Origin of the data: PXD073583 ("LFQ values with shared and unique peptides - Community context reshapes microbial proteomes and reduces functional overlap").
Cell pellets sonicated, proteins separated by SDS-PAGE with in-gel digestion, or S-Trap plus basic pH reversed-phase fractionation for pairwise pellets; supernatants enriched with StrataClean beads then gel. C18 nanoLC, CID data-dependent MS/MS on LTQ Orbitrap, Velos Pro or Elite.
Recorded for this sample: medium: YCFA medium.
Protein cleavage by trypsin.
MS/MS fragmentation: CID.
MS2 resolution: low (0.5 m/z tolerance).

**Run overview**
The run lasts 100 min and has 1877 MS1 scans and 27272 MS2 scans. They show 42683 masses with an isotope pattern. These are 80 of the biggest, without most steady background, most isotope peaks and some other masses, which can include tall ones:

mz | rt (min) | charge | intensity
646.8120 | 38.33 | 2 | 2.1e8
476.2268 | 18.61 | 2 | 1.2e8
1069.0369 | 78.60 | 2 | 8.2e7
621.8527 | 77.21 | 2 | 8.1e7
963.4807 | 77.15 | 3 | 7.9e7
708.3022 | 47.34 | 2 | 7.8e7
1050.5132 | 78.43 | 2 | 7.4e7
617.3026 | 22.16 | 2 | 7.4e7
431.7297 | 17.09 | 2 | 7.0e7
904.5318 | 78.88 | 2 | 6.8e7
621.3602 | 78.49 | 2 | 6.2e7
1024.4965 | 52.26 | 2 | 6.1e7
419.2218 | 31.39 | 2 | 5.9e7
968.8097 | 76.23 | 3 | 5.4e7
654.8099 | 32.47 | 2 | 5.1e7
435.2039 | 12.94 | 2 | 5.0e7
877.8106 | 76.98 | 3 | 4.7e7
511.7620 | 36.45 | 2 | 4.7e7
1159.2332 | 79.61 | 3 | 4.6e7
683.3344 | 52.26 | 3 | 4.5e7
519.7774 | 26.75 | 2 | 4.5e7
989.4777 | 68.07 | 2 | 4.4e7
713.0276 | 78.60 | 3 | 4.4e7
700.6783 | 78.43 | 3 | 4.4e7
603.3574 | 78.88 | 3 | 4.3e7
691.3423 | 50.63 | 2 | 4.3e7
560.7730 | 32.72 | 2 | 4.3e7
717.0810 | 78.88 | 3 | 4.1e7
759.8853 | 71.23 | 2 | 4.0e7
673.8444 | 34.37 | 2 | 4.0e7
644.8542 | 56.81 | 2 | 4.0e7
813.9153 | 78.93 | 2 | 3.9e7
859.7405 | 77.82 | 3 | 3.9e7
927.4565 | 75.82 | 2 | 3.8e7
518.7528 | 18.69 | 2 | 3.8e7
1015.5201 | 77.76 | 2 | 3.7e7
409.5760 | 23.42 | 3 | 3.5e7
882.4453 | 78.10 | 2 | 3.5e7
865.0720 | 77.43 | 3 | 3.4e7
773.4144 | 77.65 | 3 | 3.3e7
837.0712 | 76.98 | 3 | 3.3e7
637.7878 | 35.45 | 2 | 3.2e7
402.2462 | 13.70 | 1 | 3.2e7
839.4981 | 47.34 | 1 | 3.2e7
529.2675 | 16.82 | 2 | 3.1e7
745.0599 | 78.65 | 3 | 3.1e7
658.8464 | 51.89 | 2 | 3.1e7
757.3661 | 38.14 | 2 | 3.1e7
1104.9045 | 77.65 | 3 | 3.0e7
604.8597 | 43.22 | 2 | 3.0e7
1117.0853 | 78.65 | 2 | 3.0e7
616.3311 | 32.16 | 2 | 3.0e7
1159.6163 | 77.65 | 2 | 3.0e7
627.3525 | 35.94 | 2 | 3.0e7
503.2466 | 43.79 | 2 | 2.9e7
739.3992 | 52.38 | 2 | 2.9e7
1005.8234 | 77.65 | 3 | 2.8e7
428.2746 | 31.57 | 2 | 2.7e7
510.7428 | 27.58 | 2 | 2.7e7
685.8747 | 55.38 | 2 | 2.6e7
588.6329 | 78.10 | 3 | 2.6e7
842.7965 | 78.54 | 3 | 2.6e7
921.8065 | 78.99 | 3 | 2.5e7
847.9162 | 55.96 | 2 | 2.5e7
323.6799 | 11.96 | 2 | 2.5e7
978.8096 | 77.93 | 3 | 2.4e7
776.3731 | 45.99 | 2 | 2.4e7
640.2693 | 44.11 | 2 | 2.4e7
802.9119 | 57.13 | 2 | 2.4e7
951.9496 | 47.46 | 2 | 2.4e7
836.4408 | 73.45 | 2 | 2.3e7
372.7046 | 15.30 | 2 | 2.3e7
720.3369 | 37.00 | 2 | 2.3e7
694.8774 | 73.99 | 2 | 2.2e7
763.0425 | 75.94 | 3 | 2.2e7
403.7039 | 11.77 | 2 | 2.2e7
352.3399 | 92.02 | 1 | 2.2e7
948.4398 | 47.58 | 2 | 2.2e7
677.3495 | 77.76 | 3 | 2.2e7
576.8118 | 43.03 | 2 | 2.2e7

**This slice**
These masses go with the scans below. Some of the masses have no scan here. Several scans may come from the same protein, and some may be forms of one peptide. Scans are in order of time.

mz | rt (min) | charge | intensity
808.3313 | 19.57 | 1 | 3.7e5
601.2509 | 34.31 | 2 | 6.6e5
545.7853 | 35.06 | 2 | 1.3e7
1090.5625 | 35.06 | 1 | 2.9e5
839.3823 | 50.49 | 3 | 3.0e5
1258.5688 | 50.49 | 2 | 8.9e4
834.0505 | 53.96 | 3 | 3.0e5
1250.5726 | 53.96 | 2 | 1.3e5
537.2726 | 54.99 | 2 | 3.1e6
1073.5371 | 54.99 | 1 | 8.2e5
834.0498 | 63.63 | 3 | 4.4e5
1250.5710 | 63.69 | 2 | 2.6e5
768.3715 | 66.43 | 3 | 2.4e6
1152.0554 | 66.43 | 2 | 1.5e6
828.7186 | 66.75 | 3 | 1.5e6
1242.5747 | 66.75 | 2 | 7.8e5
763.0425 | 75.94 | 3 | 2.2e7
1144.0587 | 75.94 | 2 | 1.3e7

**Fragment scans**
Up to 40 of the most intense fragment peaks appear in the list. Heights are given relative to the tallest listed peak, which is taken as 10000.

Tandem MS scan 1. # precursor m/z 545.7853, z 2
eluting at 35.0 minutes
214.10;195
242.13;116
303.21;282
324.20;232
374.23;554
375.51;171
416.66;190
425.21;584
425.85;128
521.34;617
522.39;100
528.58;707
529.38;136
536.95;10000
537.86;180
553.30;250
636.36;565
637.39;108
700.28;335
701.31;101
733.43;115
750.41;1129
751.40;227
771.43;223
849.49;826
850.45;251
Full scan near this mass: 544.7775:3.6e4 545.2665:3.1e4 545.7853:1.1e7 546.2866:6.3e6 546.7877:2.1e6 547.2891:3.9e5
Peaks accounted for: 303.21 [y2] | 324.20 [b3-NH3] | 374.23 [y3] | 425.21 [y7++] | 521.34 [y4] | 522.39 [y4 iso1] | 536.95 [prec-H2O++] | 553.30 [b5-NH3] | 636.36 [y5] | 637.39 [y5 iso1] | 700.28 [b6-NH3] | 701.31 [b6-NH3 iso1] | 750.41 [y6] | 751.40 [y6 iso1] | 771.43 [b7-NH3] | 849.49 [y7] | 850.45 [y7 iso1]
Best hit: QIVNDFAQR (prob. 99%)

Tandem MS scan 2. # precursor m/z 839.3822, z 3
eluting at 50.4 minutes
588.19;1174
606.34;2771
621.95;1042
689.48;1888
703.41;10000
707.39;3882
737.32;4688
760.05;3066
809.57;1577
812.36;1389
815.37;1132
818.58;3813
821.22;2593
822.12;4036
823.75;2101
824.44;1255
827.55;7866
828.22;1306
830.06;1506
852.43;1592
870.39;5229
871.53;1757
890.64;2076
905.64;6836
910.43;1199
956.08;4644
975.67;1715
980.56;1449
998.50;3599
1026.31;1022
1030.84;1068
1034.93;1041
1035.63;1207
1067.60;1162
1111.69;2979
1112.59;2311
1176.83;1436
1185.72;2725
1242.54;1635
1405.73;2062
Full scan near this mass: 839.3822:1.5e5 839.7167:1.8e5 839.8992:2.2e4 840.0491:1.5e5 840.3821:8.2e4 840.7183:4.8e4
Peaks accounted for: 606.34 [y6] | 621.95 [b10++] | 703.41 [b11++] | 707.39 [y7] | 737.32 [b6] | 760.05 [b12++] | 823.75 [b13++] | 852.43 [y8-H2O] | 870.39 [y8] | 871.53 [y8 iso1] | 890.64 [y15++] | 905.64 [b14++] | 956.08 [b15++] | 975.67 [y17++ or b16-H2O++] | 980.56 [y9-H2O] | 998.50 [y9] | 1034.93 [b17++] | 1111.69 [y10] | 1112.59 [y10 iso1] | 1185.72 [b20++] | 1242.54 [b10] | 1405.73 [b11]
Best hit: M[Oxidation]QYQGLTM[Oxidation]EQYLQYTGTTAEK (prob. 90%)

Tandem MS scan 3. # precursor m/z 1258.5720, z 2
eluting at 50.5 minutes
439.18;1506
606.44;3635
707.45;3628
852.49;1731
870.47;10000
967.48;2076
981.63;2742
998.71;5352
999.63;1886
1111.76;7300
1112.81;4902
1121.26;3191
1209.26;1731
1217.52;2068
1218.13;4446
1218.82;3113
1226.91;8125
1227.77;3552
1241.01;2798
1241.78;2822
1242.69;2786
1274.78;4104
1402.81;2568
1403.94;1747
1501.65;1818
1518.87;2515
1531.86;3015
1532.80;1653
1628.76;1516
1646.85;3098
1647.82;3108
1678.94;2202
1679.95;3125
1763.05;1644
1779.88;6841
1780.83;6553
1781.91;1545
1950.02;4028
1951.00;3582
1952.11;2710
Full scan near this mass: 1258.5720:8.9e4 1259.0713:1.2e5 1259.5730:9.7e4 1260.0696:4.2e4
The same neutral mass as scan 2, in a different charge state and at about the same time. Recurring here: scan 2's y6, y7, y8, y9 and y10.
Peaks accounted for: 439.18 [b3] | 606.44 [y6] | 707.45 [y7] | 852.49 [y8-H2O] | 870.47 [y8] | 967.48 [b8-H2O] | 981.63 [y9-NH3] | 998.71 [y9] | 999.63 [y9 iso1] | 1111.76 [y10] | 1112.81 [y10 iso1] | 1121.26 [y19++] | 1274.78 [y11] | 1402.81 [y12] | 1403.94 [y12 iso1] | 1501.65 [b12-NH3] | 1518.87 [b12] | 1531.86 [y13] | 1532.80 [y13 iso1] | 1628.76 [b13-H2O] | 1646.85 [b13] | 1647.82 [b13 iso1] | 1678.94 [y14] | 1779.88 [y15] | 1780.83 [y15 iso1] | 1950.02 [y17] | 1951.00 [y17 iso1]
Best hit: M[Oxidation]QYQGLTM[Oxidation]EQYLQYTGTTAEK (prob. 99%)

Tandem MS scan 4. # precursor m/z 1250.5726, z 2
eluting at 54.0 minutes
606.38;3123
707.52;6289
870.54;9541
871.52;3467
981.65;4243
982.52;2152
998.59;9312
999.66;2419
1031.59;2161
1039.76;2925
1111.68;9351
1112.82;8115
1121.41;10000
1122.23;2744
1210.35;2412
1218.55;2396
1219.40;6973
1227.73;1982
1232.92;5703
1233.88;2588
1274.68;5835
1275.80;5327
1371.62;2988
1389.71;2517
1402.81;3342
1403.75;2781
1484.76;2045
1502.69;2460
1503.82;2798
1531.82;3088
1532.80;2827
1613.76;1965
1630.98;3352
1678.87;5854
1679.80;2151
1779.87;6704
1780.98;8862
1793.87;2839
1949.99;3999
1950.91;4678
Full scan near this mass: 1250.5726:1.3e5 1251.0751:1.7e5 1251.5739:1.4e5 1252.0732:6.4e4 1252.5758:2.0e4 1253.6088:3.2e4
Compared with scan 2, the neutral mass is about 15.99 Da lighter. Recurring here: scan 2's y6, y7, y8, y9 and y10. Moved by the same mass: that scan's b11 to 1389.71.
Peaks accounted for: 606.38 [y6] | 707.52 [y7] | 870.54 [y8] | 871.52 [y8 iso1] | 998.59 [y9] | 999.66 [y9 iso1] | 1039.76 [y18++] | 1111.68 [y10] | 1112.82 [y10 iso1] | 1121.41 [y19++] | 1274.68 [y11] | 1275.80 [y11 iso1] | 1371.62 [b11-H2O] | 1389.71 [b11] | 1402.81 [y12] | 1403.75 [y12 iso1] | 1484.76 [b12-H2O] | 1502.69 [b12] | 1503.82 [b12 iso1] | 1531.82 [y13] | 1532.80 [y13 iso1] | 1613.76 [b13-NH3] | 1678.87 [y14] | 1679.80 [y14 iso1] | 1779.87 [y15] | 1780.98 [y15 iso1] | 1793.87 [b14] | 1949.99 [y17] | 1950.91 [y17 iso1]
Best hit: MQYQGLTM[Oxidation]EQYLQYTGTTAEK (prob. 99%)

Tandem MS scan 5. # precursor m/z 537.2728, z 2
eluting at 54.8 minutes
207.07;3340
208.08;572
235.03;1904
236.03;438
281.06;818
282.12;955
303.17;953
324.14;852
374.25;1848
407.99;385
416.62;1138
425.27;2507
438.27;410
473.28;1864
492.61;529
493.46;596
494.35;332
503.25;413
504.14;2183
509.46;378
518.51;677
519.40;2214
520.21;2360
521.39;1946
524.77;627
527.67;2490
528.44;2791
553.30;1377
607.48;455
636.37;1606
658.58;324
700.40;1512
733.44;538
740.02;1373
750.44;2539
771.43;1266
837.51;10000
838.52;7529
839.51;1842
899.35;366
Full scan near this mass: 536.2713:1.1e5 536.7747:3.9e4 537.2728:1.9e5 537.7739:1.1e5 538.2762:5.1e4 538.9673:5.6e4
Against scan 1, the neutral mass is about 17.03 Da lighter. The peaks in common include that scan's y2, y3, y5, y6 and y7++.
Peaks accounted for: 207.07 [b2-H2O] | 303.17 [y2] | 324.14 [b3] | 374.25 [y3] | 425.27 [y7++] | 438.27 [b4] | 503.25 [y4-H2O] | 528.44 [prec-H2O++] | 553.30 [b5] | 636.37 [y5] | 700.40 [b6] | 733.44 [y6-NH3] | 750.44 [y6] | 771.43 [b7] | 899.35 [b8]
Best hit: [Gln->pyro-Glu]-QIVNDFAQR (prob. 99%)

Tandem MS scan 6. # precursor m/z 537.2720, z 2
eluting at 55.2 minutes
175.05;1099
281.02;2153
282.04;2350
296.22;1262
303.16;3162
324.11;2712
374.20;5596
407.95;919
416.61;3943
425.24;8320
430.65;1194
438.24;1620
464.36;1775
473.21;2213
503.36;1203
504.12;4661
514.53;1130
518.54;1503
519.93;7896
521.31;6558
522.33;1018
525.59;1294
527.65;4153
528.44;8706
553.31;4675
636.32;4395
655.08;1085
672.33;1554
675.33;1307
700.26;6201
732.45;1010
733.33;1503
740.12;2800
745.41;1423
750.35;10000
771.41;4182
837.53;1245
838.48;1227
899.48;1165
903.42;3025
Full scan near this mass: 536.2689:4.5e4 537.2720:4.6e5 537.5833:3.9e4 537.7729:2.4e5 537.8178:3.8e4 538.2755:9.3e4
The same precursor as scan 5 and at about the same time. Recurring here: scan 5's b6, b7, b8, y2, y3, y5, y6 and y7++.
Peaks accounted for: 175.05 [y1] | 296.22 [a3] | 303.16 [y2] | 324.11 [b3] | 374.20 [y3] | 425.24 [y7++] | 438.24 [b4] | 521.31 [y4] | 522.33 [y4 iso1] | 528.44 [prec-H2O++] | 553.31 [b5] | 636.32 [y5] | 672.33 [a6] | 700.26 [b6] | 733.33 [y6-NH3] | 750.35 [y6] | 771.41 [b7] | 899.48 [b8]
Best hit: [Gln->pyro-Glu]-QIVNDFAQR (prob. 99%)

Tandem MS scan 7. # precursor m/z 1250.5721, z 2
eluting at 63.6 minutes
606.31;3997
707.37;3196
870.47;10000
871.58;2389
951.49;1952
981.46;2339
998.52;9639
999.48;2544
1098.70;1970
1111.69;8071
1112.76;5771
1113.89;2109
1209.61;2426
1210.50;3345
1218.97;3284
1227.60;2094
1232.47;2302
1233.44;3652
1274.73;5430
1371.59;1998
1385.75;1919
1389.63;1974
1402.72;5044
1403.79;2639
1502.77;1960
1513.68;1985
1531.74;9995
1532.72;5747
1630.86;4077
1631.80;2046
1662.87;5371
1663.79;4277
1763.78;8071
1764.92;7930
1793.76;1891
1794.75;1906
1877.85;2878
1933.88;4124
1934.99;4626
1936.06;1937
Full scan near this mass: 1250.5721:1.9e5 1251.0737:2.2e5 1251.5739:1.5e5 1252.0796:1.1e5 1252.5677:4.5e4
Same precursor as scan 4, but 10 min later. A modification may sit on another residue here, which would move the fragments between the two sites. The peaks in common include that scan's y6, y7, y8, y9, y10, y11, y12 and y13.
Peaks accounted for: 606.31 [y6] | 707.37 [y7] | 870.47 [y8] | 871.58 [y8 iso1] | 951.49 [b8-H2O] | 981.46 [y9-NH3] | 998.52 [y9] | 999.48 [y9 iso1] | 1098.70 [b9] | 1111.69 [y10] | 1112.76 [y10 iso1] | 1209.61 [b10-NH3] | 1274.73 [y11] | 1371.59 [b11-H2O] | 1385.75 [y12-NH3] | 1389.63 [b11] | 1402.72 [y12] | 1403.79 [y12 iso1] | 1502.77 [b12] | 1513.68 [y13-H2O] | 1531.74 [y13] | 1532.72 [y13 iso1] | 1630.86 [b13] | 1631.80 [b13 iso1] | 1662.87 [y14] | 1663.79 [y14 iso1] | 1763.78 [y15] | 1764.92 [y15 iso1] | 1793.76 [b14] | 1794.75 [b14 iso1] | 1877.85 [b15-NH3] | 1933.88 [y17] | 1934.99 [y17 iso1]
Best hit: M[Oxidation]QYQGLTMEQYLQYTGTTAEK (prob. 99%)

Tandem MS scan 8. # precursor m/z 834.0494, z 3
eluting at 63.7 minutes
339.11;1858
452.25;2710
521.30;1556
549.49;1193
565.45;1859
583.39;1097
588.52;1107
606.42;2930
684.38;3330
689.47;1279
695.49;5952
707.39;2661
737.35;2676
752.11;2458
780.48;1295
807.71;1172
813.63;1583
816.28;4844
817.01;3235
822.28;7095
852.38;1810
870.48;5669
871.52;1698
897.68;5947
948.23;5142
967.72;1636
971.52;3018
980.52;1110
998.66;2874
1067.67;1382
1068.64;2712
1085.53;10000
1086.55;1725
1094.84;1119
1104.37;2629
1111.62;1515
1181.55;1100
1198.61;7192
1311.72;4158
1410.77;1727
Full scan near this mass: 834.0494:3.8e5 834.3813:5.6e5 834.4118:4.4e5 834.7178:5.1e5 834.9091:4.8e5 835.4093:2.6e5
Same neutral mass as scan 7, at another charge and at about the same time. The peaks in common include that scan's y6, y7, y8, y9 and y10.
Peaks accounted for: 606.42 [y6] | 689.47 [y7-H2O] | 695.49 [b11++] | 707.39 [y7] | 737.35 [b6] | 752.11 [b12++] | 816.28 [b13++] | 852.38 [y8-H2O] | 870.48 [y8] | 871.52 [y8 iso1] | 897.68 [b14++] | 948.23 [b15++] | 967.72 [y17++ or b16-H2O++] | 980.52 [y9-H2O] | 998.66 [y9] | 1068.64 [b18-H2O++] | 1111.62 [y10]
Best hit: M[Oxidation]QYQGLTMEQYLQYTGTTAEK (prob. 70%) or MQYQGLTM[Oxidation]EQYLQYTGTTAEK (prob. 15%)
The peaks do not settle the modification site.

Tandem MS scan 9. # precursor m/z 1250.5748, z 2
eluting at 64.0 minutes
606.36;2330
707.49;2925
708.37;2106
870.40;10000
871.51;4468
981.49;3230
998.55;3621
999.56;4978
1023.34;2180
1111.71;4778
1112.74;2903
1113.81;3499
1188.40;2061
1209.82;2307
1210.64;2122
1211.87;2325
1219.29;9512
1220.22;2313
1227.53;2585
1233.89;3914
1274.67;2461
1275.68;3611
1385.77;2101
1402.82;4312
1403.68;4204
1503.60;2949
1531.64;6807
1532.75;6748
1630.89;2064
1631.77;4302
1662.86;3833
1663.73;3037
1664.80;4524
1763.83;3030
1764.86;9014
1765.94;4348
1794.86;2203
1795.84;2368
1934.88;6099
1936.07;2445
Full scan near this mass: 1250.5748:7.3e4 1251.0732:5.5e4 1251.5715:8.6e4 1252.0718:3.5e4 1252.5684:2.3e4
Same precursor as scan 4, but 10 min later. A modification may sit on another residue here, which would move the fragments between the two sites. The peaks in common include scan 4's y7, y8, y9, y10, y11, y12 and y13.
Peaks accounted for: 606.36 [y6 or b5-H2O] | 707.49 [y7] | 870.40 [y8] | 871.51 [y8 iso1] | 998.55 [y9] | 1111.71 [y10] | 1112.74 [y10 iso1] | 1274.67 [y11] | 1385.77 [y12-NH3] | 1402.82 [y12] | 1403.68 [y12 iso1] | 1531.64 [y13] | 1532.75 [y13 iso1] | 1630.89 [b13] | 1662.86 [y14] | 1663.73 [y14 iso1] | 1763.83 [y15]
Best hit: M[Oxidation]QYQGLTMEQYLQYTGTTAEK (prob. 99%)

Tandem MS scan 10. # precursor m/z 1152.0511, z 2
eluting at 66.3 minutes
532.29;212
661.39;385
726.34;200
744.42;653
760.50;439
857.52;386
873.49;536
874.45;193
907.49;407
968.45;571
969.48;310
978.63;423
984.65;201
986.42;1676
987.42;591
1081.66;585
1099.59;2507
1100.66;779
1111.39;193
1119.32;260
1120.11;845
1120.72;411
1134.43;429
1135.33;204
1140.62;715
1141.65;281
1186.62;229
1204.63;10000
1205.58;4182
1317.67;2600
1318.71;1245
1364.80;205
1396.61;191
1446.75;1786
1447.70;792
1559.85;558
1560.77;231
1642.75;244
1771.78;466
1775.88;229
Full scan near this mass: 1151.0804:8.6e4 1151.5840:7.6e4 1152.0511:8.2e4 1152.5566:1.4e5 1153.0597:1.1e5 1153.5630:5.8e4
Peaks accounted for: 532.29 [y4] | 661.39 [y5] | 726.34 [b7-H2O] | 744.42 [b7] | 760.50 [y6] | 857.52 [b8] | 907.49 [y7] | 968.45 [b9-H2O] | 978.63 [y8] | 986.42 [b9] | 987.42 [b9 iso1] | 1081.66 [b10-H2O] | 1099.59 [b10] | 1100.66 [b10 iso1] | 1186.62 [y10-H2O] | 1204.63 [y10] | 1205.58 [y10 iso1] | 1317.67 [y11] | 1318.71 [y11 iso1] | 1396.61 [b13] | 1446.75 [y12] | 1447.70 [y12 iso1] | 1559.85 [y13] | 1560.77 [y13 iso1] | 1642.75 [b15] | 1771.78 [b16] | 1775.88 [y15]
Best hit: ALIDDSEIELPEAM[Oxidation]VETQQR (prob. 90%)

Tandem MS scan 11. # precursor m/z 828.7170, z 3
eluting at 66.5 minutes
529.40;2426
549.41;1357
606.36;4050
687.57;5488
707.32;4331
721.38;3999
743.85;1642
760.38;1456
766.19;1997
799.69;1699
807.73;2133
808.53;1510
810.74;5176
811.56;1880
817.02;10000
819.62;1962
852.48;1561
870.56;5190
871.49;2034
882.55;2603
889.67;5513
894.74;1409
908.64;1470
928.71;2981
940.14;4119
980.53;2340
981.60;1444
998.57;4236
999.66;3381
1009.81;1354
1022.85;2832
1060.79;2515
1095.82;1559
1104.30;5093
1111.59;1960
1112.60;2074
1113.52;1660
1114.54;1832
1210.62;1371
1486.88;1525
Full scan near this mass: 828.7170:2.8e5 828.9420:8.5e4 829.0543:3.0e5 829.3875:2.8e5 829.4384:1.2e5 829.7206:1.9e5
Against scan 7, the neutral mass is about 16.00 Da lighter. Recurring here: that scan's y6, y7, y8, y9 and y10.
Peaks accounted for: 549.41 [y5] | 606.36 [y6] | 687.57 [b11++] | 707.32 [y7] | 721.38 [b6] | 743.85 [b12++] | 807.73 [b13++] | 852.48 [y8-H2O] | 870.56 [y8] | 871.49 [y8 iso1] | 882.55 [y15++] | 889.67 [b14++] | 940.14 [b15++] | 980.53 [y9-H2O] | 981.60 [y9-H2O iso1] | 998.57 [y9] | 999.66 [y9 iso1] | 1060.79 [b18-H2O++] | 1111.59 [y10] | 1210.62 [b10]
Best hit: MQYQGLTMEQYLQYTGTTAEK (prob. 99%)

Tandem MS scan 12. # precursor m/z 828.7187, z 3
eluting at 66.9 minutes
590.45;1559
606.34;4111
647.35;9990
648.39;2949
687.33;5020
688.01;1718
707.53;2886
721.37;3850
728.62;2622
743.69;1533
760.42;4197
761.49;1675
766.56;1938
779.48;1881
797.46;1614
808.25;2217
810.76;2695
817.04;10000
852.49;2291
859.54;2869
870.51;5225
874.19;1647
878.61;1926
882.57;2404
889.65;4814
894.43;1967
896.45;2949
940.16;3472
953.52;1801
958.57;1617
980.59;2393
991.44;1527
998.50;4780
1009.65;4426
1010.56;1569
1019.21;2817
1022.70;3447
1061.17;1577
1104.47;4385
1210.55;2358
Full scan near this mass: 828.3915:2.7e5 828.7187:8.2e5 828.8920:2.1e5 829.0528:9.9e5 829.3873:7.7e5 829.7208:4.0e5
The same precursor as scan 11 and at about the same time. The peaks in common include that scan's b11++, b14++, b15++, y6, y7, y8, y9 and y15++.
Peaks accounted for: 606.34 [y6] | 687.33 [b11++] | 707.53 [y7] | 721.37 [b6] | 766.56 [y13++] | 808.25 [b13++] | 852.49 [y8-H2O] | 870.51 [y8] | 882.57 [y15++] | 889.65 [b14++] | 940.16 [b15++] | 953.52 [b8] | 958.57 [y17-H2O++] | 998.50 [y9] | 1019.21 [b17++] | 1210.55 [b10]
Best hit: MQYQGLTMEQYLQYTGTTAEK (prob. 90%)

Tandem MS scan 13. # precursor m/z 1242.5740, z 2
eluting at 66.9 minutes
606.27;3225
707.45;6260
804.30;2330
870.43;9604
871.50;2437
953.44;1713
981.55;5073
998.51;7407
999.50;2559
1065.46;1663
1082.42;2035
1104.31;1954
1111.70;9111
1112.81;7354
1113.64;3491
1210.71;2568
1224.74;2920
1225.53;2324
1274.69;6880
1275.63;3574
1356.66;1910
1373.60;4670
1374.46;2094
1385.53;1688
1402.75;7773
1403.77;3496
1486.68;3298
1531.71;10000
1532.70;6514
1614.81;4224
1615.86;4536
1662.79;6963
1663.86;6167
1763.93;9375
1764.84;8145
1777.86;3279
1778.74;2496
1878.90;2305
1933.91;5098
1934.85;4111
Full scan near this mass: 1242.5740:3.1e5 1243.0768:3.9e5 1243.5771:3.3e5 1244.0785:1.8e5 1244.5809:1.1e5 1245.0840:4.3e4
Same neutral mass as scan 12, at another charge and at about the same time. The peaks in common include that scan's b8, b10, y6, y7, y8 and y9.
Peaks accounted for: 606.27 [y6] | 707.45 [y7] | 804.30 [b7-H2O] | 870.43 [y8] | 871.50 [y8 iso1] | 953.44 [b8] | 998.51 [y9] | 999.50 [y9 iso1] | 1065.46 [b9-NH3] | 1082.42 [b9] | 1104.31 [y19-H2O++] | 1111.70 [y10] | 1112.81 [y10 iso1] | 1210.71 [b10] | 1274.69 [y11] | 1275.63 [y11 iso1] | 1356.66 [b11-NH3] | 1373.60 [b11] | 1374.46 [b11 iso1] | 1402.75 [y12] | 1403.77 [y12 iso1] | 1486.68 [b12] | 1531.71 [y13] | 1532.70 [y13 iso1] | 1614.81 [b13] | 1615.86 [b13 iso1] | 1662.79 [y14] | 1663.86 [y14 iso1] | 1763.93 [y15] | 1764.84 [y15 iso1] | 1777.86 [b14] | 1778.74 [b14 iso1] | 1878.90 [b15] | 1933.91 [y17] | 1934.85 [y17 iso1]
Best hit: MQYQGLTMEQYLQYTGTTAEK (prob. 99%)

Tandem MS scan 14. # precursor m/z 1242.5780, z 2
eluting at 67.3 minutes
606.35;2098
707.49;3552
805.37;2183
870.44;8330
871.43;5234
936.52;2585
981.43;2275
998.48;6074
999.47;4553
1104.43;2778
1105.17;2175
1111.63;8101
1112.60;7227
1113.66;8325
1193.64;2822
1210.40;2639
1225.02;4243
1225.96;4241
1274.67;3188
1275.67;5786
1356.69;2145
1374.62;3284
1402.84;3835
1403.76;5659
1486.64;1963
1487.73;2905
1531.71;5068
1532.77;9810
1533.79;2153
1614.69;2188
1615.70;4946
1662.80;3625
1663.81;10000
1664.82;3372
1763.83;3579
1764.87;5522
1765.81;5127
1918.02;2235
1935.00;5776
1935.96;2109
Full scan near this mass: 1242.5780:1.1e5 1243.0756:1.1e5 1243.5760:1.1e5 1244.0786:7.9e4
Same neutral mass as scan 12, in a different charge state and at about the same time. Shared peaks include that scan's b10, y6, y7, y8 and y9.
Peaks accounted for: 606.35 [y6] | 707.49 [y7] | 805.37 [b7-NH3] | 870.44 [y8] | 871.43 [y8 iso1] | 936.52 [b8-NH3] | 981.43 [y9-NH3] | 998.48 [y9] | 999.47 [y9 iso1] | 1111.63 [y10] | 1112.60 [y10 iso1] | 1193.64 [b10-NH3] | 1210.40 [b10] | 1274.67 [y11] | 1356.69 [b11-NH3] | 1402.84 [y12] | 1486.64 [b12] | 1531.71 [y13] | 1614.69 [b13] | 1662.80 [y14] | 1763.83 [y15] | 1918.02 [b16-H2O]
Best hit: MQYQGLTMEQYLQYTGTTAEK (prob. 99%)

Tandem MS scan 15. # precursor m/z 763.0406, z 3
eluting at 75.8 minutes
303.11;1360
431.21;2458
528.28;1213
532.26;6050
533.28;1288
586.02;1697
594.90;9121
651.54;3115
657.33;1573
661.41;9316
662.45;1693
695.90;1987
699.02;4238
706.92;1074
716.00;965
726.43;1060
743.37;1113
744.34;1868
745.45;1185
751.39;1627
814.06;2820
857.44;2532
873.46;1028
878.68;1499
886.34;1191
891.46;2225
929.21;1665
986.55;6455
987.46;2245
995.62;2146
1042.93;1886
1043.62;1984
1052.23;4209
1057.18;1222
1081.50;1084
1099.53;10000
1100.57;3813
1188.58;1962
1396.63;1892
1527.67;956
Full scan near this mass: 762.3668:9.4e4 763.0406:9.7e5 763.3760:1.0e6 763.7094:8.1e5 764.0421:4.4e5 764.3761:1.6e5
Relative to scan 10, the neutral mass is about 15.99 Da lighter. Shared peaks include scan 10's b7, b8, b9, b10, b13, y4 and y5. Moved by the same mass: scan 10's y7 to 891.46, y10 to 1188.58.
Peaks accounted for: 303.11 [y2] | 431.21 [y3] | 528.28 [b5] | 532.26 [y4] | 533.28 [y4 iso1] | 586.02 [y10-H2O++] | 594.90 [y10++] | 651.54 [y11++] | 661.41 [y5] | 662.45 [y5 iso1] | 699.02 [b13++] | 706.92 [y12-H2O++] | 716.00 [y12++] | 726.43 [b7-H2O] | 743.37 [y6-NH3] | 744.34 [b7] | 814.06 [b15++] | 857.44 [b8] | 873.46 [y7-H2O] | 878.68 [b16++] | 891.46 [y7] | 929.21 [b17++ or y16-H2O++] | 986.55 [b9] | 987.46 [b9 iso1] | 995.62 [y17++] | 1052.23 [y18++] | 1057.18 [b19++] | 1081.50 [b10-H2O] | 1099.53 [b10] | 1100.57 [b10 iso1] | 1188.58 [y10] | 1396.63 [b13] | 1527.67 [b14]
Best hit: ALIDDSEIELPEAMVETQQR (prob. 99%)

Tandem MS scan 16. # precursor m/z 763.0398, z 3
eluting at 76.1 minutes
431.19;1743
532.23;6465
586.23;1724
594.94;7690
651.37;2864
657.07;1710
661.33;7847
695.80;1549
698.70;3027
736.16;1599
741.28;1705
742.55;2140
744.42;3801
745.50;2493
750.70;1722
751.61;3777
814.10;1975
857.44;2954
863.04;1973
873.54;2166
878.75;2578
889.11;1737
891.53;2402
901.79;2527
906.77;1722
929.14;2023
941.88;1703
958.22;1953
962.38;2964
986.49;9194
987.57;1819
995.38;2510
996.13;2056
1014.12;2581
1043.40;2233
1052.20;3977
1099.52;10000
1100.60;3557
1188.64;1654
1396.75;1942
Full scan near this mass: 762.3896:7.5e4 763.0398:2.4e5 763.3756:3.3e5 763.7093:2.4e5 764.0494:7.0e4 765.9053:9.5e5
Same precursor as scan 15 and at about the same time. The peaks in common include that scan's y4, y5, y7, y10, y10++, y11++, y17++ and y18++.
Peaks accounted for: 431.19 [y3] | 532.23 [y4] | 594.94 [y10++] | 651.37 [y11++] | 661.33 [y5] | 698.70 [b13++] | 744.42 [b7] | 814.10 [b15++] | 857.44 [b8] | 873.54 [y7-H2O] | 878.75 [b16++] | 891.53 [y7] | 929.14 [b17++ or y16-H2O++] | 962.38 [y8] | 986.49 [b9] | 987.57 [b9 iso1] | 995.38 [y17++] | 1052.20 [y18++] | 1099.52 [b10] | 1100.60 [b10 iso1] | 1188.64 [y10] | 1396.75 [b13]
Best hit: ALIDDSEIELPEAMVETQQR (prob. 99%)

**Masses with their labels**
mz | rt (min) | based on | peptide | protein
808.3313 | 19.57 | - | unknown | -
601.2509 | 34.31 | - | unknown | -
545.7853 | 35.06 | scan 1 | QIVNDFAQR | tig
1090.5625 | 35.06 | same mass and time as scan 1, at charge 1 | QIVNDFAQR | tig
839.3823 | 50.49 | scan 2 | M[Oxidation]QYQGLTM[Oxidation]EQYLQYTGTTAEK | tig
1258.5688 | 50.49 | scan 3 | M[Oxidation]QYQGLTM[Oxidation]EQYLQYTGTTAEK | tig
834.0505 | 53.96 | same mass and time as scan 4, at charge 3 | MQYQGLTM[Oxidation]EQYLQYTGTTAEK | tig
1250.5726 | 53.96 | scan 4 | MQYQGLTM[Oxidation]EQYLQYTGTTAEK | tig
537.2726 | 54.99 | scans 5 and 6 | [Gln->pyro-Glu]-QIVNDFAQR | tig
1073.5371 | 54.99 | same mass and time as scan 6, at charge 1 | [Gln->pyro-Glu]-QIVNDFAQR | tig
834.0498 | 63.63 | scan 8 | M[Oxidation]QYQGLTMEQYLQYTGTTAEK (site uncertain) | tig
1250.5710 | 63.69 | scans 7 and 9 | M[Oxidation]QYQGLTMEQYLQYTGTTAEK | tig
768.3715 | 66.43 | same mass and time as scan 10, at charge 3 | ALIDDSEIELPEAM[Oxidation]VETQQR | tig
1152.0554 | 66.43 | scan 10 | ALIDDSEIELPEAM[Oxidation]VETQQR | tig
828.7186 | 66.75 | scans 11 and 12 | MQYQGLTMEQYLQYTGTTAEK | tig
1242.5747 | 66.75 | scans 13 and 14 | MQYQGLTMEQYLQYTGTTAEK | tig
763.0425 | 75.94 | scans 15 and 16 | ALIDDSEIELPEAMVETQQR | tig
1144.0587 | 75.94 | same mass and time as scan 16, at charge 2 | ALIDDSEIELPEAMVETQQR | tig

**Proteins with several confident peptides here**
- Scans 1, 2, 3, 4, 5, 6, 7, 8, 9, 10, 11, 12, 13, 14, 15 and 16: 3 peptides of Trigger factor (tig, A0A1M6FL79, Butyrivibrio fibrisolvens). These scans cover residues 294-343 of its 488 residues.